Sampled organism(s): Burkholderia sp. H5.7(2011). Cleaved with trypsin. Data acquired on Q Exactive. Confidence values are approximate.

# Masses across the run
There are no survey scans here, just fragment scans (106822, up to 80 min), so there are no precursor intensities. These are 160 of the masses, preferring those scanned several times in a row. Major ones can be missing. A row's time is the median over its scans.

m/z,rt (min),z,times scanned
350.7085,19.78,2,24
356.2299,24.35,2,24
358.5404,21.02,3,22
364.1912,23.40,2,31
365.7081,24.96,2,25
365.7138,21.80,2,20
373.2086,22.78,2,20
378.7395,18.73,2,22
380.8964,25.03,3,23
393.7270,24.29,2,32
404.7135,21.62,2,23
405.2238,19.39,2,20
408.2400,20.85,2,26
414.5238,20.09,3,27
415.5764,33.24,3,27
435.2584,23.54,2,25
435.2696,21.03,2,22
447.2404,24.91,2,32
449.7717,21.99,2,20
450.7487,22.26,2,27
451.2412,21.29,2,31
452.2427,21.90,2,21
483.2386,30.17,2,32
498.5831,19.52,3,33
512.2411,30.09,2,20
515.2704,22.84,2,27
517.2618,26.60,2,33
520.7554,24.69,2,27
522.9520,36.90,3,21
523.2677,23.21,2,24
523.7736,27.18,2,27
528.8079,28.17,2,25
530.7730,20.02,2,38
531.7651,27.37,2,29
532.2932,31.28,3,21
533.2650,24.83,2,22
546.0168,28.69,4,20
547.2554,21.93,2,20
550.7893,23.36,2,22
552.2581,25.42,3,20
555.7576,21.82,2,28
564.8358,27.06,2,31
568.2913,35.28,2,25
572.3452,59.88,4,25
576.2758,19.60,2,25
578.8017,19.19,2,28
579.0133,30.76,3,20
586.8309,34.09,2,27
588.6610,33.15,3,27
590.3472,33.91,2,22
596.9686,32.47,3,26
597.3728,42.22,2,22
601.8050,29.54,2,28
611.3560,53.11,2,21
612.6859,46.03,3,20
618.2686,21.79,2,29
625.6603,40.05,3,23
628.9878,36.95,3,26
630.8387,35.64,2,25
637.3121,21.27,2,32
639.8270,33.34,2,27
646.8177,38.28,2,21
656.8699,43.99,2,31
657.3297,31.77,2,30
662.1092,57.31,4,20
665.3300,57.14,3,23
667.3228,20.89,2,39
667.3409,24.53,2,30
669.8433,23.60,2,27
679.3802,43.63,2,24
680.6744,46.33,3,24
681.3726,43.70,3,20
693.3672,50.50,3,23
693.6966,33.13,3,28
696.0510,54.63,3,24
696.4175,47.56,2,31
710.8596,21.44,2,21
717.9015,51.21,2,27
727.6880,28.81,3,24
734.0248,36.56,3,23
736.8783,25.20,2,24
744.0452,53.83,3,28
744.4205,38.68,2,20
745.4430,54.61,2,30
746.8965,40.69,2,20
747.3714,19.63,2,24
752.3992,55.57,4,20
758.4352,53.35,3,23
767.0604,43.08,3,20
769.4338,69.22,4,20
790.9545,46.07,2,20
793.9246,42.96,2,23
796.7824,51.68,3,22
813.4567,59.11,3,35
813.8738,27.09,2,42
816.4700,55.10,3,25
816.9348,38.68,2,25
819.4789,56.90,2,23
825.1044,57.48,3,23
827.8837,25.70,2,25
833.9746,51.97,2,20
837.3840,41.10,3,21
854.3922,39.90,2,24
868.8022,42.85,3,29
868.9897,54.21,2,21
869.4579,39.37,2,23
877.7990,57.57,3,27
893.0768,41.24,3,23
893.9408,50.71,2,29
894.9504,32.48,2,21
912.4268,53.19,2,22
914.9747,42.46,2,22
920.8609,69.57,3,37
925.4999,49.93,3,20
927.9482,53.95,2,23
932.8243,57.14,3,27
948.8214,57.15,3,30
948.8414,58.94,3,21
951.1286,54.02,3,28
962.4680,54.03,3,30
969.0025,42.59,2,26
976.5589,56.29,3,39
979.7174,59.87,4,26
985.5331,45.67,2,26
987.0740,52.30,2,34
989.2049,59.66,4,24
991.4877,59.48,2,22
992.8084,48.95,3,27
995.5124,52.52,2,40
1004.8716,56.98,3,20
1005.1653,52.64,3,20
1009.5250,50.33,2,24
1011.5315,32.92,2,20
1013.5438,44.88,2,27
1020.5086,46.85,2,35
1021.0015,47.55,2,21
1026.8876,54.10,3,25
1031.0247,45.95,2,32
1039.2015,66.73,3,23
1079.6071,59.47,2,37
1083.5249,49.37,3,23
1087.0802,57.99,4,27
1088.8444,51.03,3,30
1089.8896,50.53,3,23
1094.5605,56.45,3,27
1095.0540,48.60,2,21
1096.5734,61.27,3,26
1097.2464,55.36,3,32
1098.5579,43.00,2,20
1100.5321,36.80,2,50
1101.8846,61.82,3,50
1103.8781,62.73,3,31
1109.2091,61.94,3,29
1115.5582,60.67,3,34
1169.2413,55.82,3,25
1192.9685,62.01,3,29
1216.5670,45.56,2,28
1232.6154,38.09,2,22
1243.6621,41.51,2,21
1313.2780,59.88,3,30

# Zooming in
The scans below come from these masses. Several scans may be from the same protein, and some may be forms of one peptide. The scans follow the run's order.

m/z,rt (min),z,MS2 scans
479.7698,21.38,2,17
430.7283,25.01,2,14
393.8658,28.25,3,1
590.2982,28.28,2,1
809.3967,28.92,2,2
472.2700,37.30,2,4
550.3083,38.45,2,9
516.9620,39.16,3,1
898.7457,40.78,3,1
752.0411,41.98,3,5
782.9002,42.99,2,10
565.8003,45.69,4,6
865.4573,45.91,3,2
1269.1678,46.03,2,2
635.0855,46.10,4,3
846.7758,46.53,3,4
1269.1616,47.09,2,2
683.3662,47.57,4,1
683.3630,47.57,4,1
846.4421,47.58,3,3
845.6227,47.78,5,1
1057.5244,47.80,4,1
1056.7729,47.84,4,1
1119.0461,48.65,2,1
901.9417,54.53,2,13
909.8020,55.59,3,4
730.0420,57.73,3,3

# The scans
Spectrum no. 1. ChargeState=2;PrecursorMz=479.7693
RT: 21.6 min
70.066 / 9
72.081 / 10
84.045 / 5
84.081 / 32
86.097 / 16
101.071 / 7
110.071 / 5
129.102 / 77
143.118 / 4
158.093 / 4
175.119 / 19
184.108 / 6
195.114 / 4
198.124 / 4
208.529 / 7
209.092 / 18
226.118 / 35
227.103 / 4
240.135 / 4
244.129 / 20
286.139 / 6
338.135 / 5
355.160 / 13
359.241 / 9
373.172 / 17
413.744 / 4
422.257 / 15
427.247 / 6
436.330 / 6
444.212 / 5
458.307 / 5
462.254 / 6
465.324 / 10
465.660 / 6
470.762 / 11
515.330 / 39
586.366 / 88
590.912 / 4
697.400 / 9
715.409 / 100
Ion assignments: 72.081 is imm. V | 84.045 is imm. E-H2O | 84.081 is imm. K-NH3 | 86.097 is imm. L/I | 158.093 is y1-NH3 | 175.119 is y1 | 226.118 is b2-H2O | 227.103 is b2-NH3 | 244.129 is b2 | 355.160 is b3-H2O | 359.241 is y3 | 373.172 is b3 | 413.744 is y8-NH3++ | 422.257 is y8++ | 444.212 is b4 | 458.307 is y4 | 470.762 is precursor-H2O++ | 515.330 is y5 | 586.366 is y6 | 697.400 is y7-H2O | 715.409 is y7
Best hit: DKEAGVALR
Conf.: 99%
Competing matches: none close
Source protein: Alkyl hydroperoxide reductase C (BGV66_22620, A0A104RU75, Burkholderia ubonensis)

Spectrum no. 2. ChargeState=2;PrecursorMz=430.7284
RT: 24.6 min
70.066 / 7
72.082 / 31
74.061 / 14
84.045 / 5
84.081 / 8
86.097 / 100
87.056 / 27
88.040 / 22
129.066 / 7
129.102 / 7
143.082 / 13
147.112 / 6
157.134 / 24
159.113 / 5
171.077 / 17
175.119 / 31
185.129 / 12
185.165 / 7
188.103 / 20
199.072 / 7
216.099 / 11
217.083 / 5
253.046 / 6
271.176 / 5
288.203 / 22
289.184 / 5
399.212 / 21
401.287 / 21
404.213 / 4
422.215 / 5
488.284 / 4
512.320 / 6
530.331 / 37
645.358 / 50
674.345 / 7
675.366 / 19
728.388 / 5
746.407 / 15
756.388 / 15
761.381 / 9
Ion assignments: 74.061 is imm. T | 84.045 is imm. E-H2O | 86.097 is imm. L/I | 87.056 is a1 | 88.040 is imm. D | 175.119 is y1 | 188.103 is a2 | 199.072 is b2-NH3 | 216.099 is b2 | 217.083 is int TD | 271.176 is y2-NH3 | 288.203 is y2 | 401.287 is y3 | 422.215 is precursor-NH3++ | 512.320 is y4-H2O | 530.331 is y4 | 645.358 is y5 | 728.388 is y6-H2O | 746.407 is y6
Best hit: NTDEILR
Conf.: 95%
Competing matches: none close
Source protein: Alkyl hydroperoxide reductase C (BGV66_22620, A0A104RU75, Burkholderia ubonensis)

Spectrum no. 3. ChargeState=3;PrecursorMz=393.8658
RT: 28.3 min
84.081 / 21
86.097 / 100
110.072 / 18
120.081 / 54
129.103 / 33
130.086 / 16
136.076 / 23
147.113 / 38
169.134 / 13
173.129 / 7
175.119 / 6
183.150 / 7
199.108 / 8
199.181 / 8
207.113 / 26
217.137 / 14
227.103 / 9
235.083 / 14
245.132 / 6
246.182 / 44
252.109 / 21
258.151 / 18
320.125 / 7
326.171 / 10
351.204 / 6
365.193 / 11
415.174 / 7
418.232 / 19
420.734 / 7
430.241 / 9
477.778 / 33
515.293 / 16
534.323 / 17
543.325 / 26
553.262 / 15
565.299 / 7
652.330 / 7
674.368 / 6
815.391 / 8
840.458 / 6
Ion assignments: 84.081 is imm. K-NH3 | 86.097 is imm. L/I | 110.072 is imm. H | 120.081 is imm. F | 129.103 is y1-H2O | 130.086 is y1-NH3 | 136.076 is imm. Y | 147.113 is y1 | 246.182 is y2 | 252.109 is int NH | 320.125 is int FGD | 365.193 is b3 | 415.174 is int NHY | 418.232 is y4 | 565.299 is y5 | 652.330 is y6 | 815.391 is y7
Best hit: LNHYSFGDVK
Conf.: 99%
Competing matches: none close
Source protein: Alkyl hydroperoxide reductase C (BGV66_22620, A0A104RU75, Burkholderia ubonensis)

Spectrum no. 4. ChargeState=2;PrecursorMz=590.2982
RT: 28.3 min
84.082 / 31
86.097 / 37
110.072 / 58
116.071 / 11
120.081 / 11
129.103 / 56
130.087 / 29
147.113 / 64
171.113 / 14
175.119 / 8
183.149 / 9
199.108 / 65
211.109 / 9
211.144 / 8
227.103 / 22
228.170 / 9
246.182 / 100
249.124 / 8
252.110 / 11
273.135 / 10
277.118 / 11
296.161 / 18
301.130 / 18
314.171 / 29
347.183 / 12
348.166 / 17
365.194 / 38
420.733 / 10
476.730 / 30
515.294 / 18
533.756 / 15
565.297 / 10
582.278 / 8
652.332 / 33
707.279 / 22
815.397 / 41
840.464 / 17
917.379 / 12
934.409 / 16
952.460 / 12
Same neutral mass as scan 3, at another charge and at about the same time. The peaks in common include that scan's b3, y1, y2, y5, y6 and y7.
Ion assignments: 84.082 is imm. K-NH3 | 86.097 is imm. L/I | 110.072 is imm. H | 120.081 is imm. F | 129.103 is y1-H2O | 130.087 is y1-NH3 | 147.113 is y1 | 211.109 is b2-NH3 | 228.170 is y2-H2O | 246.182 is y2 | 252.110 is int NH | 273.135 is int HY-CO | 301.130 is int HY | 347.183 is b3-H2O | 348.166 is b3-NH3 | 365.194 is b3 | 476.730 is y8++ | 533.756 is y9++ | 565.297 is y5 | 652.332 is y6 | 815.397 is y7 | 917.379 is b8-NH3 | 934.409 is b8 | 952.460 is y8
Best hit: LNHYSFGDVK
Conf.: 99%
Competing matches: none close
Source protein: Alkyl hydroperoxide reductase C (BGV66_22620, A0A104RU75, Burkholderia ubonensis)

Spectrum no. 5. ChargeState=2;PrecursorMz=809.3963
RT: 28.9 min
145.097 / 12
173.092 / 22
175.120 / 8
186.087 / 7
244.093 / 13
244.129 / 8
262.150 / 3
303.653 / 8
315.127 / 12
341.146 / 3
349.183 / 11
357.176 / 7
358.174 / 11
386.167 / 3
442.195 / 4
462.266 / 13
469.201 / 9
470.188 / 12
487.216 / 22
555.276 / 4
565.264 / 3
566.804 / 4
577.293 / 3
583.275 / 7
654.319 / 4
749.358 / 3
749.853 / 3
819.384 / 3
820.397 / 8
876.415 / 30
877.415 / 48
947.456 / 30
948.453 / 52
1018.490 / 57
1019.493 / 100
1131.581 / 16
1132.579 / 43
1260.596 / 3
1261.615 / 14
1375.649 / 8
Ion assignments: 145.097 is a2 | 173.092 is b2 | 175.120 is y1 | 186.087 is int AN | 244.093 is int NE | 244.129 is b3 | 262.150 is y2 | 315.127 is int ANE | 341.146 is b4-NH3 | 349.183 is y3 | 357.176 is int NEI | 358.174 is b4 | 386.167 is int AANE | 462.266 is y4 | 469.201 is b5-H2O | 470.188 is b5-NH3 | 487.216 is b5 | 577.293 is y5 | 583.275 is b6-NH3 | 876.415 is y8 | 947.456 is y9 | 1018.490 is y10 | 1131.581 is y11
Best hit: TAANEIAAGNQDLSSR
Conf.: 99%
Competing matches: none close
Source protein: Methyl-accepting chemotaxis (MCP) signaling domain protein (DM43_887, A0AA88Z2B2, Burkholderia cepacia)

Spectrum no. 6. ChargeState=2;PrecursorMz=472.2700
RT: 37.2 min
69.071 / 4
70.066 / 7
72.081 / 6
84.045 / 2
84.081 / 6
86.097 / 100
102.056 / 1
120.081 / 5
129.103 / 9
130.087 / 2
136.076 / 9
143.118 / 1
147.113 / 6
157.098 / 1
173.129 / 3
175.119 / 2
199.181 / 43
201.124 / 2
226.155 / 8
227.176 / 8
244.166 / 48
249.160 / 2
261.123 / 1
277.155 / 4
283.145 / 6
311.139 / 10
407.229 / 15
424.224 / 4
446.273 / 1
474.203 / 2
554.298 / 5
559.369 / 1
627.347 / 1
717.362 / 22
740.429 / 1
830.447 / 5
Ion assignments: 70.066 is imm. P | 84.081 is imm. K-NH3 | 86.097 is imm. L/I | 120.081 is imm. F | 129.103 is y1-H2O | 130.087 is y1-NH3 | 136.076 is imm. Y | 147.113 is y1 | 199.181 is a2 | 226.155 is y2-H2O | 227.176 is b2 | 244.166 is y2 | 249.160 is int IY-CO | 261.123 is int YP | 277.155 is int IY | 283.145 is int YF-CO | 311.139 is int YF | 407.229 is y3 | 424.224 is int IYF | 474.203 is int YFY | 554.298 is y4 | 717.362 is y5 | 830.447 is y6
Best hit: IIYFYPK
Conf.: 99%
Competing matches: none close
Source protein: Alkyl hydroperoxide reductase C (BGV66_22620, A0A104RU75, Burkholderia ubonensis)

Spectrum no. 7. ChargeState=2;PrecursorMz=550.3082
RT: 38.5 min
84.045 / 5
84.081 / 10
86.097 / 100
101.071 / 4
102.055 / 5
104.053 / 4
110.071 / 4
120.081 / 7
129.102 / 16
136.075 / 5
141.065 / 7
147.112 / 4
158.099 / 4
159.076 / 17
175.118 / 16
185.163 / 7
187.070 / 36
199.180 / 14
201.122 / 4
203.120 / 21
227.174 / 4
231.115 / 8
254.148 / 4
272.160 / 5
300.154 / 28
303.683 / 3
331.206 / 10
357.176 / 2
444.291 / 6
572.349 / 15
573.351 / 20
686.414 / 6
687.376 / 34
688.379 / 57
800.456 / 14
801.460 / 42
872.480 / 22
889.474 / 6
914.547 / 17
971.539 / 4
Ion assignments: 84.045 is imm. E-H2O | 86.097 is imm. L/I | 101.071 is imm. Q | 102.055 is imm. E | 159.076 is a2 | 175.118 is y1 | 187.070 is b2 | 199.180 is int LI-CO | 227.174 is int LI | 272.160 is a3 | 300.154 is b3 | 331.206 is y3 | 357.176 is int IDQ | 444.291 is y4 | 572.349 is y5 | 687.376 is y6 | 800.456 is y7
Best hit: GELIDQLGVR
Conf.: 99%
Competing matches: none close
Source protein: Alkyl hydroperoxide reductase C (BGV66_22620, A0A104RU75, Burkholderia ubonensis)

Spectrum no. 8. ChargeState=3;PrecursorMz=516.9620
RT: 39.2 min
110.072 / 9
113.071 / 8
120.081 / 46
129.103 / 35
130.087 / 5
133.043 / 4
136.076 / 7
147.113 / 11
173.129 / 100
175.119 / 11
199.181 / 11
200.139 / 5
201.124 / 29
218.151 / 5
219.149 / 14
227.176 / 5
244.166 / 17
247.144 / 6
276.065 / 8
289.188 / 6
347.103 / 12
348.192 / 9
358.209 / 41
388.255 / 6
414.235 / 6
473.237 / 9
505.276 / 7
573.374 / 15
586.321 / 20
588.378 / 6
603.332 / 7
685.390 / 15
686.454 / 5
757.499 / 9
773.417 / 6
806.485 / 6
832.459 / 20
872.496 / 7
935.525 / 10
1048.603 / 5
Ion assignments: 120.081 is imm. F | 129.103 is y1-H2O | 130.087 is y1-NH3 | 147.113 is y1 | 173.129 is a2 | 200.139 is y2-H2O | 201.124 is b2 | 218.151 is y2 | 244.166 is y5++ | 289.188 is y3 | 348.192 is int FTV | 388.255 is y4 | 414.235 is int GDKL | 588.378 is y6 | 806.485 is y8 | 935.525 is y9 | 1048.603 is y10
Best hit: TVGDKLEAFTVVAAK
Conf.: 99%
Competing matches: none close
Source protein: Alkyl hydroperoxide reductase C (BGV66_22620, A0A104RU75, Burkholderia ubonensis)

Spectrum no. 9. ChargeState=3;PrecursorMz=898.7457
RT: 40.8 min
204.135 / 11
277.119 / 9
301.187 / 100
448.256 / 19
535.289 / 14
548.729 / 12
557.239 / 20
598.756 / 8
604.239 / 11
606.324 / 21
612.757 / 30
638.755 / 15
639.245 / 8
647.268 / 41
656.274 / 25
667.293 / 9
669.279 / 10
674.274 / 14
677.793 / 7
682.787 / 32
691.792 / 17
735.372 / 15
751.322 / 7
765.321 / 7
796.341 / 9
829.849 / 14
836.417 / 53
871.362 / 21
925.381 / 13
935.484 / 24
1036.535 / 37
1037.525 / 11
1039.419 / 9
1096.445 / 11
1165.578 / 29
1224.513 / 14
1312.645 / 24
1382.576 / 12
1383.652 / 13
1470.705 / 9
Ion assignments: 204.135 is y2 | 277.119 is int FE | 301.187 is y3 | 448.256 is y4 | 535.289 is y5 | 548.729 is b10++ | 604.239 is b11-NH3++ | 606.324 is y6 | 612.757 is b11++ | 647.268 is b12-H2O++ | 656.274 is b12++ | 667.293 is b6 | 682.787 is b13-H2O++ | 691.792 is b13++ | 735.372 is y7 | 765.321 is b14++ | 796.341 is b7 | 829.849 is b15++ | 836.417 is y8 | 871.362 is b16-H2O++ | 925.381 is b8 | 935.484 is y9 | 1036.535 is y10 | 1039.419 is b9 | 1096.445 is b10 | 1165.578 is y11 | 1224.513 is b11 | 1312.645 is y12 | 1382.576 is b13 | 1470.705 is y14
Best hit: PGFNNHEENGQSAFETVTEASFPGK
Conf.: 99%
Competing matches: none close
Source protein: a variant or close relative of Alkyl hydroperoxide reductase C (BGV66_22620, A0A104RU75, Burkholderia ubonensis)

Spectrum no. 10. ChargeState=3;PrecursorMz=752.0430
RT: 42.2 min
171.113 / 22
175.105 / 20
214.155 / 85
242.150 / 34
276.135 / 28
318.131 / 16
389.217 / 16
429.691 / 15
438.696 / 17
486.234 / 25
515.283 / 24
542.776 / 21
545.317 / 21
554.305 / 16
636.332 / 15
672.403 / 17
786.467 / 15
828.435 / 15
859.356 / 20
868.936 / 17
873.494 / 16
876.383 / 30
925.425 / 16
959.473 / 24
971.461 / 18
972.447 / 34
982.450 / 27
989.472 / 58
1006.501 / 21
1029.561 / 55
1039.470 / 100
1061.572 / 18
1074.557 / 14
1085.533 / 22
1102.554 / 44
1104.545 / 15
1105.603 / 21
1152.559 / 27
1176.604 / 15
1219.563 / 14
Ion assignments: 171.113 is int LG | 276.135 is b2 | 429.691 is b7-H2O++ | 438.696 is b7++ | 486.234 is b8-H2O++ | 542.776 is b9-H2O++ | 636.332 is y5 | 859.356 is b7-NH3 | 876.383 is b7 | 925.425 is y8 | 971.461 is b8-H2O | 972.447 is b8-NH3 | 982.450 is y9 | 989.472 is b8 | 1039.470 is y10 | 1074.557 is a9 | 1085.533 is b9-NH3 | 1102.554 is b9 | 1152.559 is y11
Best hit: QFEERDAILLGGSSDNEFVK
Conf.: 90%
Competing matches: none close
Source protein: Alkyl hydroperoxide reductase C (BGV66_22620, A0A104RU75, Burkholderia ubonensis)

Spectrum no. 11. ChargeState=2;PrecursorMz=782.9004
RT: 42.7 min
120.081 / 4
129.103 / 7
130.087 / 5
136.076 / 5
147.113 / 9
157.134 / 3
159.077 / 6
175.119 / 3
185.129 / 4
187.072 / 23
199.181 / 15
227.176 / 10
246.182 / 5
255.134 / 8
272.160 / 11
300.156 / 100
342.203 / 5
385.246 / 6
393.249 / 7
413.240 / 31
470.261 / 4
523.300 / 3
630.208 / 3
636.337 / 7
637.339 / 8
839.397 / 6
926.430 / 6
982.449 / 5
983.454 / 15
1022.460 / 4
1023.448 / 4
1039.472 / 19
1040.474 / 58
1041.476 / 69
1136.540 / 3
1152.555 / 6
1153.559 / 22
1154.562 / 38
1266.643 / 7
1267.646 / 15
Against scan 10, this peptide measures about 689.32 Da lighter. The peaks in common include scan 10's y5, y9, y10 and y11. Moved by the same mass: scan 10's b8 to 300.156 (b3 here), b9 to 413.240 (b4 here).
Ion assignments: 120.081 is imm. F | 129.103 is y1-H2O | 130.087 is y1-NH3 | 147.113 is y1 | 157.134 is int AI-CO | 159.077 is a2 | 185.129 is int AI | 187.072 is b2 | 199.181 is int IL-CO | 227.176 is int IL | 246.182 is y2 | 272.160 is a3 | 300.156 is b3 | 385.246 is a4 | 393.249 is y3 | 413.240 is b4 | 636.337 is y5 | 982.449 is y9 | 1039.472 is y10 | 1152.555 is y11
Best hit: DAILLGGSSDNEFVK
Conf.: 99%
Competing matches: none close
Source protein: Alkyl hydroperoxide reductase C (BGV66_22620, A0A104RU75, Burkholderia ubonensis)

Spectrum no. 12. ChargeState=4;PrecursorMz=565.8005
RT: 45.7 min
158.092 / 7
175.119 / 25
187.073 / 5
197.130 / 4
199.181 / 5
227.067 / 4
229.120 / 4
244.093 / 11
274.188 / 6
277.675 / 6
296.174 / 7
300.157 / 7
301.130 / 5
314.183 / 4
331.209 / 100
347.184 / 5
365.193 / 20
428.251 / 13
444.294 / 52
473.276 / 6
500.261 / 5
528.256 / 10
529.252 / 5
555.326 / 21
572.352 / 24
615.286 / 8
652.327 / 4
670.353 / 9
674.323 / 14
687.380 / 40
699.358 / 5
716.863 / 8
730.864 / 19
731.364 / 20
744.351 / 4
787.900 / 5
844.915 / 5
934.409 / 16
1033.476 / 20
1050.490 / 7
Relative to scan 7, this peptide measures about 1160.57 Da heavier. Shared peaks include that scan's y1, y3, y4, y5 and y6.
Ion assignments: 158.092 is y1-NH3 | 175.119 is y1 | 187.073 is int GE | 229.120 is int ID | 244.093 is int DQ | 274.188 is y2 | 300.157 is int GEL | 301.130 is int HY | 314.183 is y3-NH3 | 331.209 is y3 | 347.184 is b3-H2O | 365.193 is b3 | 428.251 is int KGEL | 444.294 is y4 | 500.261 is a4 | 528.256 is b4 | 555.326 is y5-NH3 | 572.352 is y5 | 615.286 is b5 | 670.353 is y6-NH3 | 674.323 is b12++ | 687.380 is y6 | 730.864 is b13++ | 731.364 is b13++ iso1 | 744.351 is b6-H2O | 844.915 is b15++ | 934.409 is b8 | 1033.476 is b9
Best hit: LNHYSFGDVKGELIDQLGVR
Conf.: 99%
Competing matches: none close
Source protein: Alkyl hydroperoxide reductase C (BGV66_22620, A0A104RU75, Burkholderia ubonensis)

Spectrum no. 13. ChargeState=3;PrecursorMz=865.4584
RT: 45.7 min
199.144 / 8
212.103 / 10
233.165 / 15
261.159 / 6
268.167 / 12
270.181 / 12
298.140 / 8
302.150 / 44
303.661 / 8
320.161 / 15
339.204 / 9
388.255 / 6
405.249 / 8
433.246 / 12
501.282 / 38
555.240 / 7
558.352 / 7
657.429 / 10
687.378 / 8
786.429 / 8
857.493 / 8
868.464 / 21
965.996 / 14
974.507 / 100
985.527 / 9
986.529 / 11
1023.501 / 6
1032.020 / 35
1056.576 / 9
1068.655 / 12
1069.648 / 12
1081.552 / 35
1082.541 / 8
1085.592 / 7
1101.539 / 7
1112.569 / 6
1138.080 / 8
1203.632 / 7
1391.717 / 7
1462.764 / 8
Ion assignments: 233.165 is int FI-CO | 261.159 is int FI | 302.150 is b3-H2O | 320.161 is b3 | 405.249 is a4 | 433.246 is b4 | 786.429 is y7 | 868.464 is y15++ | 965.996 is y17-NH3++ | 974.507 is y17++ | 986.529 is y9 | 1023.501 is y18-NH3++ | 1032.020 is y18++ | 1081.552 is y19++ | 1138.080 is y20++
Best hit: ATFIVDPDNTIQH[+57.0215]VSINNLNVGR
Conf.: 35%
Competing matches: none close
Source protein: Alkyl hydroperoxide reductase C (BGV66_22620, A0A104RU75, Burkholderia ubonensis), if the peptide is right

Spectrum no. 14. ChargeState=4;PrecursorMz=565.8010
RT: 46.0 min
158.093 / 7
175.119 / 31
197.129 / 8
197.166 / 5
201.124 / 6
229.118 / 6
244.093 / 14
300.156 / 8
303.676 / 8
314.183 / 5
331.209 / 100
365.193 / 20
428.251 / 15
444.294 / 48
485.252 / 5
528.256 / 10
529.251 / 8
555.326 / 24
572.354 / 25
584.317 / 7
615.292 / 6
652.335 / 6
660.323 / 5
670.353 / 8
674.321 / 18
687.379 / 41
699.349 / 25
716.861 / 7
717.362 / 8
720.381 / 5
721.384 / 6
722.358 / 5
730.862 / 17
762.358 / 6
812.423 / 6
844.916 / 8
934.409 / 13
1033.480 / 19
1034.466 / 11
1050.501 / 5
The same precursor as scan 12 and at about the same time. Shared peaks include that scan's b12++, b13++, b15++, y1, y3, y4, y5 and y6.
Ion assignments: 158.093 is y1-NH3 | 175.119 is y1 | 201.124 is int ID-CO | 229.118 is int ID | 244.093 is int DQ | 300.156 is int GEL | 314.183 is y3-NH3 | 331.209 is y3 | 365.193 is b3 | 428.251 is int KGEL | 444.294 is y4 | 528.256 is b4 | 555.326 is y5-NH3 | 572.354 is y5 | 615.292 is b5 | 670.353 is y6-NH3 | 674.321 is b12++ | 687.379 is y6 | 722.358 is b13-NH3++ | 730.862 is b13++ | 762.358 is b6 | 844.916 is b15++ | 934.409 is b8 | 1033.480 is b9
Best hit: LNHYSFGDVKGELIDQLGVR
Conf.: 99%
Competing matches: none close
Source protein: Alkyl hydroperoxide reductase C (BGV66_22620, A0A104RU75, Burkholderia ubonensis)

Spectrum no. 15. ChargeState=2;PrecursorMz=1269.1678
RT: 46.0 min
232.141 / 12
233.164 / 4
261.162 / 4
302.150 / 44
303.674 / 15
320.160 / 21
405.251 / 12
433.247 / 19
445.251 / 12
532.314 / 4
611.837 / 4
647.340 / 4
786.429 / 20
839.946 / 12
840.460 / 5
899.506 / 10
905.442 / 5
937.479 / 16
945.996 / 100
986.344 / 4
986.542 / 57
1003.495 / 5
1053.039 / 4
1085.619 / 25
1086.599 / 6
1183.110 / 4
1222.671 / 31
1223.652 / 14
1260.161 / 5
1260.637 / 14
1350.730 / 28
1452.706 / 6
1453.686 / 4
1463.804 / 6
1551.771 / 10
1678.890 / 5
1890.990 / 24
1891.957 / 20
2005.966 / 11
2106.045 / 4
Ion assignments: 232.141 is y2 | 233.164 is int FI-CO | 261.162 is int FI | 302.150 is b3-H2O | 320.160 is b3 | 405.251 is a4 | 433.247 is b4 | 445.251 is y4 | 532.314 is b5 | 611.837 is y11++ | 647.340 is b6 | 786.429 is y7 | 839.946 is y15++ | 899.506 is y8 | 937.479 is y17-NH3++ | 945.996 is y17++ | 986.542 is y9 | 1003.495 is y18++ | 1053.039 is y19++ | 1085.619 is y10 | 1183.110 is y21++ | 1222.671 is y11 | 1260.161 is precursor-H2O++ | 1260.637 is precursor-NH3++ | 1350.730 is y12 | 1452.706 is b13 | 1463.804 is y13 | 1551.771 is b14 | 1678.890 is y15 | 1890.990 is y17 | 2005.966 is y18
Best hit: ATFIVDPDNTIQHVSINNLNVGR
Conf.: 99%
Competing matches: none close
Source protein: Alkyl hydroperoxide reductase C (BGV66_22620, A0A104RU75, Burkholderia ubonensis)

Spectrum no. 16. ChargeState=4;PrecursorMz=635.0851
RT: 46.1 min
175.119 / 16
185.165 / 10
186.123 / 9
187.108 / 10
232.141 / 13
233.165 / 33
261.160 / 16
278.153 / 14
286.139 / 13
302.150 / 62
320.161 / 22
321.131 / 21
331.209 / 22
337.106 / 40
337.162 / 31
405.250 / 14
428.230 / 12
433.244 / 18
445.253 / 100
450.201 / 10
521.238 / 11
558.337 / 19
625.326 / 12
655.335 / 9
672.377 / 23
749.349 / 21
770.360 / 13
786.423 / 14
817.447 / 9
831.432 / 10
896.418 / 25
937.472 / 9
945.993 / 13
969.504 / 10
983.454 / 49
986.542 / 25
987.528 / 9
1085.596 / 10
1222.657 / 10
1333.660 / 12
The same neutral mass as scan 15, in a different charge state and at about the same time. The peaks in common include that scan's b3, b4, y2, y4, y7, y9, y11 and y17++.
Ion assignments: 175.119 is y1 | 187.108 is int VS | 232.141 is y2 | 233.165 is int FI-CO | 261.160 is int FI | 302.150 is b3-H2O | 320.161 is b3 | 331.209 is y3 | 405.250 is a4 | 428.230 is y4-NH3 | 433.244 is b4 | 445.253 is y4 | 558.337 is y5 | 672.377 is y6 | 786.423 is y7 | 937.472 is y17-NH3++ | 945.993 is y17++ | 969.504 is y9-NH3 | 986.542 is y9 | 1222.657 is y11
Best hit: ATFIVDPDNTIQHVSINNLNVGR
Conf.: 99%
Competing matches: none close
Source protein: Alkyl hydroperoxide reductase C (BGV66_22620, A0A104RU75, Burkholderia ubonensis)

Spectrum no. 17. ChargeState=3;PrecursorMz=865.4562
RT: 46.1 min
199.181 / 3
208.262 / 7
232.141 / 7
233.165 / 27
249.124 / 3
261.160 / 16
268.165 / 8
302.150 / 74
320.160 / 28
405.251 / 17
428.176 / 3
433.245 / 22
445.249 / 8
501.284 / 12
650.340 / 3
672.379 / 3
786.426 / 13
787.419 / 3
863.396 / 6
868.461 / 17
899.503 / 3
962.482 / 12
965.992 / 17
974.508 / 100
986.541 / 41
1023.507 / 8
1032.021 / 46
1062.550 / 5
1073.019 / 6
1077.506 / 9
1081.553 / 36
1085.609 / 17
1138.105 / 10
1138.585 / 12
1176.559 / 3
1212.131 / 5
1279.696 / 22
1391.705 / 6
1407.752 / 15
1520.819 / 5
Compared with scan 15, this peptide measures about 57.03 Da heavier. Recurring here: that scan's b3, b4, y2, y4, y7, y8, y9 and y10. Moved by the same mass, divided by the ion's charge: scan 15's y11 to 1279.696, y12 to 1407.752, y13 to 1520.819, y15++ to 868.461, y17++ to 974.508.
Ion assignments: 232.141 is y2 | 233.165 is int FI-CO | 249.124 is int TF | 261.160 is int FI | 302.150 is b3-H2O | 320.160 is b3 | 405.251 is a4 | 428.176 is int PDNT | 433.245 is b4 | 445.249 is y4 | 672.379 is y6 | 786.426 is y7 | 868.461 is y15++ | 899.503 is y8 | 965.992 is y17-NH3++ | 974.508 is y17++ | 986.541 is y9 | 1023.507 is y18-NH3++ | 1032.021 is y18++ | 1081.553 is y19++ | 1085.609 is y10 | 1138.105 is y20++ | 1279.696 is y11 | 1407.752 is y12 | 1520.819 is y13
Best hit: ATFIVDPDNTIQH[+57.0215]VSINNLNVGR
Conf.: 90%
Competing matches: none close
Source protein: Alkyl hydroperoxide reductase C (BGV66_22620, A0A104RU75, Burkholderia ubonensis)

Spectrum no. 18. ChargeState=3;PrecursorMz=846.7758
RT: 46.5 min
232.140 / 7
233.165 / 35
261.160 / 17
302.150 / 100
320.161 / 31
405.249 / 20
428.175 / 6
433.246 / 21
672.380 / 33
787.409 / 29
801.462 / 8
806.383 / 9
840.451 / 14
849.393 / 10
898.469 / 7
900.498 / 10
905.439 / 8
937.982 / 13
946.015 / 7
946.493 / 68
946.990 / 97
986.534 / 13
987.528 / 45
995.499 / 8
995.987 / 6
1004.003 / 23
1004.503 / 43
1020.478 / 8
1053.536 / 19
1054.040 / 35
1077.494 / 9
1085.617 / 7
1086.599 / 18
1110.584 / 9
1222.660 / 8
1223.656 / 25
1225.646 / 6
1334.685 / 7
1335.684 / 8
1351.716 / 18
Compared with scan 15, the neutral mass is about 0.98 Da heavier. Recurring here: scan 15's b3, b4 and y2. Shifted by that mass: that scan's y7 to 787.409, y8 to 900.498, y9 to 987.528, y10 to 1086.599, y11 to 1223.656.
Ion assignments: 232.140 is y2 | 233.165 is int FI-CO | 261.160 is int FI | 302.150 is b3-H2O | 320.161 is b3 | 405.249 is a4 | 433.246 is b4 | 672.380 is y6 | 787.409 is y7 | 840.451 is y15++ | 900.498 is y8 | 937.982 is y17-NH3++ | 946.493 is y17++ | 946.990 is y17++ iso1 | 987.528 is y9 | 995.499 is y18-NH3++ | 1004.003 is y18++ | 1004.503 is y18++ iso1 | 1053.536 is y19++ | 1054.040 is y19++ iso1 | 1086.599 is y10 | 1223.656 is y11 | 1334.685 is y12-NH3 | 1335.684 is y12-NH3 iso1 | 1351.716 is y12
Best hit: ATFIVDPDNTIQHVSIN[+0.9840]NLNVGR
Conf.: 95%
Competing matches: none close
Source protein: Alkyl hydroperoxide reductase C (BGV66_22620, A0A104RU75, Burkholderia ubonensis)

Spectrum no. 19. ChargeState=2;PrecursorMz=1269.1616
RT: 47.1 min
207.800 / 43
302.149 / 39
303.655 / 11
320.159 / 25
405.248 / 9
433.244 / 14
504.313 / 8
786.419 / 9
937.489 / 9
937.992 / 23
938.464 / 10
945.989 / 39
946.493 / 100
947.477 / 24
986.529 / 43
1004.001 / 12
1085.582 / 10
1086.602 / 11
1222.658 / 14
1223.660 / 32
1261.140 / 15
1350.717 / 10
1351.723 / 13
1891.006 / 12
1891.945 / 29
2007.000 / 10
The same neutral mass as scan 16, at another charge. Recurring here: that scan's b3, b4, y7, y9, y11 and y17++.
Ion assignments: 302.149 is b3-H2O | 320.159 is b3 | 405.248 is a4 | 433.244 is b4 | 786.419 is y7 | 945.989 is y17++ | 986.529 is y9 | 1222.658 is y11 | 1350.717 is y12 | 1351.723 is y12 iso1
Best hit: ATFIVDPDNTIQHVSINNLNVGR
Conf.: 90%
Competing matches: none close
Source protein: Alkyl hydroperoxide reductase C (BGV66_22620, A0A104RU75, Burkholderia ubonensis)

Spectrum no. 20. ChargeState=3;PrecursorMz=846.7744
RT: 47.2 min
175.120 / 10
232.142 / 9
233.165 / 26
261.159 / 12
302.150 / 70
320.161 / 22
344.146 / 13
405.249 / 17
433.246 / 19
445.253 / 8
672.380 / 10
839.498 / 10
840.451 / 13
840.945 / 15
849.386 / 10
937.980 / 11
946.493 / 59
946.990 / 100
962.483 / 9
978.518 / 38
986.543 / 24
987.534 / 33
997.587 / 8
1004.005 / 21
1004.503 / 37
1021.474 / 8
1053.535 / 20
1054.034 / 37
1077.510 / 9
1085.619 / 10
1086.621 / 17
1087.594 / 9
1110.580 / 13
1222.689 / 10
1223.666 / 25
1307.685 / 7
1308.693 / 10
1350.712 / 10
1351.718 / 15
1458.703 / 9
The same precursor as scan 18. A modification may sit on another residue here, which would move the fragments between the two sites. Recurring here: that scan's b4, y2, y6, y12, y15++, y17++, y18++ and y19++.
Ion assignments: 175.120 is y1 | 232.142 is y2 | 233.165 is int FI-CO | 261.159 is int FI | 302.150 is b3-H2O | 320.161 is b3 | 405.249 is a4 | 433.246 is b4 | 445.253 is y4 | 672.380 is y6 | 840.451 is y15++ | 840.945 is y15++ iso1 | 937.980 is y17-NH3++ | 946.493 is y17++ | 946.990 is y17++ iso1 | 986.543 is y9 | 1004.005 is y18++ | 1004.503 is y18++ iso1 | 1053.535 is y19++ | 1054.034 is y19++ iso1 | 1085.619 is y10 | 1222.689 is y11 | 1351.718 is y12
Best hit: ATFIVDPDNTIQ[+0.9840]HVSINNLNVGR
Conf.: 55%
Competing matches: ATFIVDPDN[+0.9840]TIQHVSINNLNVGR, 15%; ATFIVDPDNTIQHVSIN[+0.9840]NLNVGR, 15%
Same sequence; the site is what is uncertain.
Source protein: Alkyl hydroperoxide reductase C (BGV66_22620, A0A104RU75, Burkholderia ubonensis)

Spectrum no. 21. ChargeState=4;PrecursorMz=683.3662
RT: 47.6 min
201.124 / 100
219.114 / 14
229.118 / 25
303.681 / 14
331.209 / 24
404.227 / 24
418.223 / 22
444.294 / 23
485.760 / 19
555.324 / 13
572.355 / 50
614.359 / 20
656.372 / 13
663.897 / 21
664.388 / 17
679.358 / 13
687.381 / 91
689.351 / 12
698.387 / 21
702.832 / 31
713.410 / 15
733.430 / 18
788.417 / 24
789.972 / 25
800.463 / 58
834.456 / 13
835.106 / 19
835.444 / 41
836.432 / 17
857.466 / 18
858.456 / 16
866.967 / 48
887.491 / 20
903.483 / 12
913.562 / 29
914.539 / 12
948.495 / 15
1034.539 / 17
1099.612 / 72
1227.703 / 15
Relative to scan 14, this peptide measures about 470.26 Da heavier. Recurring here: that scan's y3, y4, y5 and y6. Shifted by that mass: that scan's b3 to 835.444 (b7 here).
Ion assignments: 201.124 is a2 | 229.118 is b2 | 331.209 is y3 | 418.223 is b7++ | 444.294 is y4 | 555.324 is y5-NH3 | 572.355 is y5 | 614.359 is y11++ | 663.897 is y12++ | 687.381 is y6 | 698.387 is b6 | 702.832 is b12++ | 800.463 is y7 | 835.444 is b7 | 858.456 is y16-NH3++ | 866.967 is y16++ | 948.495 is y17++ | 1099.612 is y10 | 1227.703 is y11
Best hit: DLNKLNHYSFGDVKGELIDQLGVR
Conf.: 99%
Competing matches: none close
Source protein: Alkyl hydroperoxide reductase C (BGV66_22620, A0A104RU75, Burkholderia ubonensis)

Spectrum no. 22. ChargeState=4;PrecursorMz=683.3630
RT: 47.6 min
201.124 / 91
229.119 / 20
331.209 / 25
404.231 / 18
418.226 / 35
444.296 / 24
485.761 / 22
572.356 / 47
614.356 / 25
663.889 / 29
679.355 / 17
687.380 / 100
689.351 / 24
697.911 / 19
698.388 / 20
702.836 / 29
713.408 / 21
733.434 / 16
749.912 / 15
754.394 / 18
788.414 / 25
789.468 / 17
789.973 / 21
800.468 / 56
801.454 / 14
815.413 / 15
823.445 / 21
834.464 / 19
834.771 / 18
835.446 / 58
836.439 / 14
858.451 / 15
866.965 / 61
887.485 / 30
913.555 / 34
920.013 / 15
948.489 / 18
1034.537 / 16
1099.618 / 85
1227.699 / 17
Same precursor as scan 21 and at about the same time. The peaks in common include that scan's y6, y7, y10, y11, y11++, y12++, y16++ and y17++.
Ion assignments: 201.124 is a2 | 229.119 is b2 | 331.209 is y3 | 418.226 is b7++ | 444.296 is y4 | 572.356 is y5 | 614.356 is y11++ | 663.889 is y12++ | 687.380 is y6 | 698.388 is b6 | 702.836 is b12++ | 749.912 is y14++ | 800.468 is y7 | 823.445 is y15++ | 834.771 is y22+++ | 835.446 is b7 | 858.451 is y16-NH3++ | 866.965 is y16++ | 913.555 is y8 | 948.489 is y17++ | 1099.618 is y10 | 1227.699 is y11
Best hit: DLNKLNHYSFGDVKGELIDQLGVR
Conf.: 99%
Competing matches: none close
Source protein: Alkyl hydroperoxide reductase C (BGV66_22620, A0A104RU75, Burkholderia ubonensis)

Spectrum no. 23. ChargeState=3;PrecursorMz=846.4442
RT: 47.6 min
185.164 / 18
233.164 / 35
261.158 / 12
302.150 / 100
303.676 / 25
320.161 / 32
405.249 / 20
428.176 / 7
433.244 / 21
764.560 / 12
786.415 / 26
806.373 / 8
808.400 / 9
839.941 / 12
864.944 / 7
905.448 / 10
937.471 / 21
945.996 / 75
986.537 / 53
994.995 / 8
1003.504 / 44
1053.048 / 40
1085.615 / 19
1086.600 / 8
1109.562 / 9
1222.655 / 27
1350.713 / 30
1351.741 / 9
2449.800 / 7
The same neutral mass as scan 16, in a different charge state. Shared peaks include scan 16's b3, b4, y7, y9, y11 and y17++.
Ion assignments: 233.164 is int FI-CO | 261.158 is int FI | 302.150 is b3-H2O | 320.161 is b3 | 405.249 is a4 | 428.176 is int PDNT | 433.244 is b4 | 786.415 is y7 | 839.941 is y15++ | 937.471 is y17-NH3++ | 945.996 is y17++ | 986.537 is y9 | 994.995 is y18-NH3++ | 1003.504 is y18++ | 1053.048 is y19++ | 1085.615 is y10 | 1109.562 is y20++ | 1222.655 is y11 | 1350.713 is y12
Best hit: ATFIVDPDNTIQHVSINNLNVGR
Conf.: 90%
Competing matches: none close
Source protein: Alkyl hydroperoxide reductase C (BGV66_22620, A0A104RU75, Burkholderia ubonensis)

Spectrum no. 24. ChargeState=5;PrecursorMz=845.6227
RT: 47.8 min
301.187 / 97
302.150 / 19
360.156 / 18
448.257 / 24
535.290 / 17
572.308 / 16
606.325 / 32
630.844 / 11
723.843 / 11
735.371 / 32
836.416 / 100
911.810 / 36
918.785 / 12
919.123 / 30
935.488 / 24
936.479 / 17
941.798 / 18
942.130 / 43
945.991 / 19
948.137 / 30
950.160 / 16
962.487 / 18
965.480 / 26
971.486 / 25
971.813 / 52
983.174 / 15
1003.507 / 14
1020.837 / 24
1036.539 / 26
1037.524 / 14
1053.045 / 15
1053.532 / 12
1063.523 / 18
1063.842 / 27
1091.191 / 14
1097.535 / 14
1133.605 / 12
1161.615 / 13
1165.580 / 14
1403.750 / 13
Relative to scan 9, the neutral mass is about 1529.86 Da heavier. Shared peaks include that scan's y4, y5, y6, y7, y8, y9, y10 and y11.
Ion assignments: 301.187 is y3 | 302.150 is int PGF | 448.257 is y4 | 535.290 is y5 | 572.308 is b11-H2O++ | 606.325 is y6 | 630.844 is b12++ | 735.371 is y7 | 836.416 is y8 | 918.785 is b26+++ | 919.123 is b26+++ iso1 | 935.488 is y9 | 971.486 is b28+++ | 971.813 is b28+++ iso1 | 1036.539 is y10 | 1063.523 is b30+++ | 1161.615 is b11 | 1165.580 is y11
Best hit: TVGDKLEAFTVVAAKPGFNNHEENGQSAFETVTEASFPGK
Conf.: 90%
Competing matches: none close
Source protein: a variant or close relative of Alkyl hydroperoxide reductase C (BGV66_22620, A0A104RU75, Burkholderia ubonensis)

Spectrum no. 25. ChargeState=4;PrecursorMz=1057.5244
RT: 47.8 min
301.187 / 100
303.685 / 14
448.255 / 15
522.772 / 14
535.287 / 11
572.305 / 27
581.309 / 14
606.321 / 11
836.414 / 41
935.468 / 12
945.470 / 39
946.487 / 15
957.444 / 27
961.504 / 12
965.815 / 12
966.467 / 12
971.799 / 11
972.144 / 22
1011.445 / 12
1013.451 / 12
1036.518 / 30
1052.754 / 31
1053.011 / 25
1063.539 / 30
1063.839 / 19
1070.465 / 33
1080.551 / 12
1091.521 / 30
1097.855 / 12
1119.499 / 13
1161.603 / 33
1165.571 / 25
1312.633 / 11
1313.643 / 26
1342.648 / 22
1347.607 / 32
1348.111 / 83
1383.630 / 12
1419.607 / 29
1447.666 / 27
Ion assignments: 301.187 is y3 | 448.255 is y4 | 522.772 is b10-H2O++ | 535.287 is y5 | 572.305 is b11-H2O++ | 581.309 is b11++ | 606.321 is y6 | 836.414 is y8 | 935.468 is y9 | 961.504 is b9 | 1036.518 is y10 | 1161.603 is b11 | 1165.571 is y11 | 1312.633 is y12 | 1313.643 is b25++ | 1347.607 is y25++ | 1348.111 is y25++ iso1
Best hit: TVGDKLEAFTVVAAKPGFNNHEENGQSAFETVTEASFPGK as its M+3 isotope
Conf.: 50%
Competing matches: TVGDKLEAFTVVAAKPGFNNHEEN[+0.9840]GQSAFETVTEASFPGK as its M+2 isotope, 25%; TVGDKLEAFTVVAAKPGFN[+0.9840]NHEENGQSAFETVTEASFPGK as its M+2 isotope, 5%; TVGDKLEAFTVVAAKPGFNN[+0.9840]HEENGQSAFETVTEASFPGK as its M+2 isotope, 5%
The extra dalton could be deamidation or an isotope peak.
Source protein: a variant or close relative of Alkyl hydroperoxide reductase C (BGV66_22620, A0A104RU75, Burkholderia ubonensis)

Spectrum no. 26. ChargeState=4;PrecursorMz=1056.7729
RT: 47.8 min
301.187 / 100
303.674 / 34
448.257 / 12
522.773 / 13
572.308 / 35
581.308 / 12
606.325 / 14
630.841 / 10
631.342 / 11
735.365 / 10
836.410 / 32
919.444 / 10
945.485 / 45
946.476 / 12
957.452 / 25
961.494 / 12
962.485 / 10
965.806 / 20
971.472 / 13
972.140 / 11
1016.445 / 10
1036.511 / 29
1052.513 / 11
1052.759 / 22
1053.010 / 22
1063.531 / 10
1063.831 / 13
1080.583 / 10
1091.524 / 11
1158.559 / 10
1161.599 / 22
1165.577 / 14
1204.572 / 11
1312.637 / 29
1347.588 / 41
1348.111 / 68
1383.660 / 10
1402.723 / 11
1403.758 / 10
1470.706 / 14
Same neutral mass as scan 24, at another charge and at about the same time. The peaks in common include scan 24's b28+++, b30+++, y3, y4, y6, y7, y8 and y11.
Ion assignments: 301.187 is y3 | 448.257 is y4 | 522.773 is b10-H2O++ | 572.308 is b11-H2O++ | 581.308 is b11++ | 606.325 is y6 | 630.841 is b12++ | 631.342 is b12++ iso1 | 735.365 is y7 | 836.410 is y8 | 961.494 is b9 | 971.472 is b28+++ | 1036.511 is y10 | 1052.513 is precursor-NH3++++ | 1052.759 is precursor-NH3++++ iso1 | 1053.010 is precursor-NH3++++ iso2 | 1063.531 is b30+++ | 1161.599 is b11 | 1165.577 is y11 | 1312.637 is y12 | 1347.588 is y25++ | 1383.660 is y13 | 1402.723 is b14 | 1470.706 is y14
Best hit: TVGDKLEAFTVVAAKPGFNNHEENGQSAFETVTEASFPGK
Conf.: 90%
Competing matches: none close
Source protein: a variant or close relative of Alkyl hydroperoxide reductase C (BGV66_22620, A0A104RU75, Burkholderia ubonensis)

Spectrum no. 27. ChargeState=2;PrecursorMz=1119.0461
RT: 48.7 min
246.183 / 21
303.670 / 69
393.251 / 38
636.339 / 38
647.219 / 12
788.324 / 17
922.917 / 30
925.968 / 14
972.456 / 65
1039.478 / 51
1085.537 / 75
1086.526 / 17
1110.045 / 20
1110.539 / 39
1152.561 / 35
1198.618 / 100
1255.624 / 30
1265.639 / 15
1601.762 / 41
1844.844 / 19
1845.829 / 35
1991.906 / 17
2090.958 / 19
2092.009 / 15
Compared with scan 10, the neutral mass is about 17.03 Da lighter. The peaks in common include that scan's y5, y10 and y11. Moved by the same mass: scan 10's b8 to 972.456, b9 to 1085.537.
Ion assignments: 246.183 is y2 | 393.251 is y3 | 636.339 is y5 | 788.324 is b6 | 922.917 is b17++ | 972.456 is b8 | 1039.478 is y10 | 1085.537 is b9 | 1110.045 is precursor-H2O++ | 1110.539 is precursor-NH3++ | 1152.561 is y11 | 1198.618 is b10 | 1255.624 is b11 | 1265.639 is y12 | 1601.762 is b15 | 1844.844 is b17 | 1991.906 is b18 | 2090.958 is b19
Best hit: [-17.0265]-QFEERDAILLGGSSDNEFVK
Conf.: 90%
Competing matches: none close
Source protein: Alkyl hydroperoxide reductase C (BGV66_22620, A0A104RU75, Burkholderia ubonensis)

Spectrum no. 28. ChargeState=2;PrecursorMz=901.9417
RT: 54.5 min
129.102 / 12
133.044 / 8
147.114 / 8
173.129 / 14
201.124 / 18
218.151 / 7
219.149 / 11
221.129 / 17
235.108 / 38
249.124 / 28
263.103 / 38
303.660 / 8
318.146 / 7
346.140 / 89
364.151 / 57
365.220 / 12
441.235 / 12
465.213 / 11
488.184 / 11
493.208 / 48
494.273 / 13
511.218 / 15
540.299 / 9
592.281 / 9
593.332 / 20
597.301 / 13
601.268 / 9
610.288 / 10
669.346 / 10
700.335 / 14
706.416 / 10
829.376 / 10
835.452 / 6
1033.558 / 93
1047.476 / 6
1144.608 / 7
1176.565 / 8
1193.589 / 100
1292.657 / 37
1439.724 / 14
Ion assignments: 129.102 is y1-H2O | 133.044 is imm. C(cam) | 147.114 is y1 | 201.124 is y2-NH3 | 218.151 is y2 | 221.129 is int FT-CO | 235.108 is a2 | 249.124 is int FT | 263.103 is b2 | 346.140 is b3-H2O | 364.151 is b3 | 365.220 is y3 | 441.235 is int PTEI | 488.184 is int C[+57.0215]PTE | 493.208 is b4-H2O | 511.218 is b4 | 592.281 is b5-H2O | 593.332 is y5 | 597.301 is y10++ | 610.288 is b5 | 669.346 is int PTEIVE | 706.416 is y6 | 835.452 is y7 | 1033.558 is y9 | 1176.565 is y10-NH3 | 1193.589 is y10 | 1292.657 is y11 | 1439.724 is y12
Best hit: DFTFVC[+57.0215]PTEIVEFAK
Conf.: 99%
Competing matches: none close
Source protein: Alkyl hydroperoxide reductase C (BGV66_22620, A0A104RU75, Burkholderia ubonensis)

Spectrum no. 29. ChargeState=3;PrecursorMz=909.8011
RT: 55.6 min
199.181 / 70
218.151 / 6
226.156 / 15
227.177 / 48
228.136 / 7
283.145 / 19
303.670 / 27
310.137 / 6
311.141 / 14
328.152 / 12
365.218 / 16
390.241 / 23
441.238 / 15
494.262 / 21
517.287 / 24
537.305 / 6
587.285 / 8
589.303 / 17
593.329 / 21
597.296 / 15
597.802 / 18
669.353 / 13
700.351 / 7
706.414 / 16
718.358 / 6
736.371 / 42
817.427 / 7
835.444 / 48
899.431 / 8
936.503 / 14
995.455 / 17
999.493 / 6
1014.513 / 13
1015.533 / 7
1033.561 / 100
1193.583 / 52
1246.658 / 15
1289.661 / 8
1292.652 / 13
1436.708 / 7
Compared with scan 28, this peptide measures about 924.51 Da heavier. Shared peaks include scan 28's y3, y5, y6, y7, y9, y10, y10++ and y11.
Ion assignments: 199.181 is a2 | 218.151 is y2 | 226.156 is int PK | 227.177 is b2 | 283.145 is int YF-CO | 310.137 is int PTE-H2O | 311.141 is int YF | 328.152 is int PTE | 365.218 is y3 | 390.241 is b3 | 494.262 is y4 | 517.287 is y9++ | 537.305 is b4 | 587.285 is int IYFY | 593.329 is y5 | 597.296 is y10++ | 597.802 is y10++ iso1 | 706.414 is y6 | 718.358 is b11++ | 736.371 is int PKDFTF | 835.444 is y7 | 936.503 is y8 | 1014.513 is y17++ | 1015.533 is y9-H2O | 1033.561 is y9 | 1193.583 is y10 | 1292.652 is y11
Best hit: IIYFYPKDFTFVC[+57.0215]PTEIVEFAK
Conf.: 99%
Competing matches: none close
Source protein: Alkyl hydroperoxide reductase C (BGV66_22620, A0A104RU75, Burkholderia ubonensis)

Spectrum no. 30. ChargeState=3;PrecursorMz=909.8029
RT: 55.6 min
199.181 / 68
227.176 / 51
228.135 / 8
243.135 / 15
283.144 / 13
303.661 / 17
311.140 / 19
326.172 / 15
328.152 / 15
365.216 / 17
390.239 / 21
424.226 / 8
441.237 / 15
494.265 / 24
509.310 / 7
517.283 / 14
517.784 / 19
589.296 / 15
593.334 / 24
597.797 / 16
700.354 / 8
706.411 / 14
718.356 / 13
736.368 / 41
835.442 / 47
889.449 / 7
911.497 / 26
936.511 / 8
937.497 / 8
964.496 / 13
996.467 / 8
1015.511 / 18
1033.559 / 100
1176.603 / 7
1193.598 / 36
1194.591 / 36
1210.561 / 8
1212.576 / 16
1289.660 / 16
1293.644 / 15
The same precursor as scan 29 and at about the same time. Recurring here: that scan's y4, y5, y6, y7, y8, y9, y9++ and y10.
Ion assignments: 199.181 is a2 | 227.176 is b2 | 243.135 is int EI | 283.144 is int YF-CO | 311.140 is int YF | 328.152 is int PTE | 365.216 is y3 | 390.239 is b3 | 424.226 is int IYF | 441.237 is int PTEI | 494.265 is y4 | 517.283 is y9++ | 589.296 is int PKDFT | 593.334 is y5 | 706.411 is y6 | 718.356 is b11++ | 736.368 is int PKDFTF | 835.442 is y7 | 936.511 is y8 | 1033.559 is y9 | 1193.598 is y10
Best hit: IIYFYPKDFTFVC[+57.0215]PTEIVEFAK
Conf.: 99%
Competing matches: none close
Source protein: Alkyl hydroperoxide reductase C (BGV66_22620, A0A104RU75, Burkholderia ubonensis)

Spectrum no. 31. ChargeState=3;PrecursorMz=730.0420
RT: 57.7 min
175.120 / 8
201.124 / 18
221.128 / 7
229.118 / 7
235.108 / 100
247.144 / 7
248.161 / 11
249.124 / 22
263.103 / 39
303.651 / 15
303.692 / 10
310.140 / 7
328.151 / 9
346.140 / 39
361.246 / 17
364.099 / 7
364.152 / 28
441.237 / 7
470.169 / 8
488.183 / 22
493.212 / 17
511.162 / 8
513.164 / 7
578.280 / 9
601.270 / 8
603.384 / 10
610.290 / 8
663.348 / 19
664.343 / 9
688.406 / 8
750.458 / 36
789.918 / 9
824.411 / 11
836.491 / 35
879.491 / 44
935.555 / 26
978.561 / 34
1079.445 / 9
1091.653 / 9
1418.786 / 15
Compared with scan 28, this peptide measures about 385.24 Da heavier. Shared peaks include that scan's b2, b3 and b5. Moved by the same mass: scan 28's y2 to 603.384 (y5 here), y3 to 750.458 (y6 here), y5 to 978.561 (y8 here), y6 to 1091.653 (y9 here), y9 to 1418.786 (y12 here).
Ion assignments: 201.124 is int VE-CO | 221.128 is int FT-CO | 229.118 is int VE | 235.108 is a2 | 247.144 is int FV | 248.161 is y2 | 249.124 is int FT | 263.103 is b2 | 310.140 is int PTE-H2O | 328.151 is int PTE | 346.140 is b3-H2O | 361.246 is y3 | 364.152 is b3 | 441.237 is int PTEI | 488.183 is int C[+57.0215]PTE | 493.212 is b4-H2O | 603.384 is y5 | 610.290 is b5 | 750.458 is y6 | 789.918 is y13++ | 879.491 is y7 | 978.561 is y8 | 1079.445 is b9-H2O | 1091.653 is y9 | 1418.786 is y12
Best hit: DFTFVC[+57.0215]PTEIVEFAK[+43.0058]LTK
Conf.: 90%
Competing matches: none close
Source protein: Alkyl hydroperoxide reductase C (BGV66_22620, A0A104RU75, Burkholderia ubonensis)

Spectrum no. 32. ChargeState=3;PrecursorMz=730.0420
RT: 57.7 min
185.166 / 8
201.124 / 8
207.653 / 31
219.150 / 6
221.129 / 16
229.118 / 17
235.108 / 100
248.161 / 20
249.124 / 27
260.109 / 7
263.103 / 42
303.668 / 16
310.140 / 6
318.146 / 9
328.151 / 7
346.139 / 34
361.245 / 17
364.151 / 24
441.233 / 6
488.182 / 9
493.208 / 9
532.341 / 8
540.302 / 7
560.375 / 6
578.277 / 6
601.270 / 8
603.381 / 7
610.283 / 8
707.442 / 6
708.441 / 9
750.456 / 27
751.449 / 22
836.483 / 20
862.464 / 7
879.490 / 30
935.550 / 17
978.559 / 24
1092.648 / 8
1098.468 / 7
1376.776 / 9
The same precursor as scan 31 and at about the same time. Shared peaks include that scan's b3, b5, y2, y3, y5, y6, y7 and y8.
Ion assignments: 201.124 is int VE-CO | 221.129 is int FT-CO | 229.118 is int VE | 235.108 is a2 | 248.161 is y2 | 249.124 is int FT | 263.103 is b2 | 310.140 is int PTE-H2O | 328.151 is int PTE | 346.139 is b3-H2O | 361.245 is y3 | 364.151 is b3 | 441.233 is int PTEI | 488.182 is int C[+57.0215]PTE | 493.208 is b4-H2O | 532.341 is y4 | 540.302 is int PTEIV | 603.381 is y5 | 610.283 is b5 | 750.456 is y6 | 862.464 is y7-NH3 | 879.490 is y7 | 978.559 is y8
Best hit: DFTFVC[+57.0215]PTEIVEFAK[+43.0058]LTK
Conf.: 90%
Competing matches: none close
Source protein: Alkyl hydroperoxide reductase C (BGV66_22620, A0A104RU75, Burkholderia ubonensis)

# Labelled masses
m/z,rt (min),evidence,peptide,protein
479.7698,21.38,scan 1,DKEAGVALR,Alkyl hydroperoxide reductase C (A0A104RU75)
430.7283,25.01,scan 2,NTDEILR,Alkyl hydroperoxide reductase C (A0A104RU75)
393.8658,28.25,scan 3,LNHYSFGDVK,Alkyl hydroperoxide reductase C (A0A104RU75)
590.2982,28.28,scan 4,LNHYSFGDVK,Alkyl hydroperoxide reductase C (A0A104RU75)
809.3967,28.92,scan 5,TAANEIAAGNQDLSSR,Methyl-accepting chemotaxis (MCP) signaling domain protein (A0AA88Z2B2)
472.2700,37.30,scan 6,IIYFYPK,Alkyl hydroperoxide reductase C (A0A104RU75)
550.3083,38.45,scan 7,GELIDQLGVR,Alkyl hydroperoxide reductase C (A0A104RU75)
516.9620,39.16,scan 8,TVGDKLEAFTVVAAK,Alkyl hydroperoxide reductase C (A0A104RU75)
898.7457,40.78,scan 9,PGFNNHEENGQSAFETVTEASFPGK,a variant or close relative of Alkyl hydroperoxide reductase C (A0A104RU75)
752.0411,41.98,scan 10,QFEERDAILLGGSSDNEFVK,Alkyl hydroperoxide reductase C (A0A104RU75)
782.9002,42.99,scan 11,DAILLGGSSDNEFVK,Alkyl hydroperoxide reductase C (A0A104RU75)
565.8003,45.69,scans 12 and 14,LNHYSFGDVKGELIDQLGVR,Alkyl hydroperoxide reductase C (A0A104RU75)
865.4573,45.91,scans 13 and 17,ATFIVDPDNTIQH[+57.0215]VSINNLNVGR,Alkyl hydroperoxide reductase C (A0A104RU75)
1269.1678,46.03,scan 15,ATFIVDPDNTIQHVSINNLNVGR,Alkyl hydroperoxide reductase C (A0A104RU75)
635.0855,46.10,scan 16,ATFIVDPDNTIQHVSINNLNVGR,Alkyl hydroperoxide reductase C (A0A104RU75)
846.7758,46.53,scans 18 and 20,ATFIVDPDNTIQHVSIN[+0.9840]NLNVGR,Alkyl hydroperoxide reductase C (A0A104RU75)
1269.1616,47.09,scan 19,ATFIVDPDNTIQHVSINNLNVGR,Alkyl hydroperoxide reductase C (A0A104RU75)
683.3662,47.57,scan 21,DLNKLNHYSFGDVKGELIDQLGVR,Alkyl hydroperoxide reductase C (A0A104RU75)
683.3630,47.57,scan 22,DLNKLNHYSFGDVKGELIDQLGVR,Alkyl hydroperoxide reductase C (A0A104RU75)
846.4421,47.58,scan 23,ATFIVDPDNTIQHVSINNLNVGR,Alkyl hydroperoxide reductase C (A0A104RU75)
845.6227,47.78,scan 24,TVGDKLEAFTVVAAKPGFNNHEENGQSAFETVTEASFPGK,a variant or close relative of Alkyl hydroperoxide reductase C (A0A104RU75)
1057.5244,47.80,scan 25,TVGDKLEAFTVVAAKPGFNNHEENGQSAFETVTEASFPGK as its M+3 isotope (uncertain),a variant or close relative of Alkyl hydroperoxide reductase C (A0A104RU75)
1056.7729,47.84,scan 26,TVGDKLEAFTVVAAKPGFNNHEENGQSAFETVTEASFPGK,a variant or close relative of Alkyl hydroperoxide reductase C (A0A104RU75)
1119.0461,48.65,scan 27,[-17.0265]-QFEERDAILLGGSSDNEFVK,Alkyl hydroperoxide reductase C (A0A104RU75)
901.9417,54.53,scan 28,DFTFVC[+57.0215]PTEIVEFAK,Alkyl hydroperoxide reductase C (A0A104RU75)
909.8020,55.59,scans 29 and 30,IIYFYPKDFTFVC[+57.0215]PTEIVEFAK,Alkyl hydroperoxide reductase C (A0A104RU75)
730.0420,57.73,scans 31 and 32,DFTFVC[+57.0215]PTEIVEFAK[+43.0058]LTK,Alkyl hydroperoxide reductase C (A0A104RU75)

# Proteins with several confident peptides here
- Scans 1, 2, 3, 4, 6, 7, 8, 9, 10, 11, 12, 14, 15, 16, 17, 18, 19, 20, 21, 22, 23, 24, 25, 26, 27, 28, 29, 30, 31 and 32: 16 peptides of Alkyl hydroperoxide reductase C (BGV66_22620, A0A104RU75, Burkholderia ubonensis) or of its close relatives. Scan 13 may belong here too.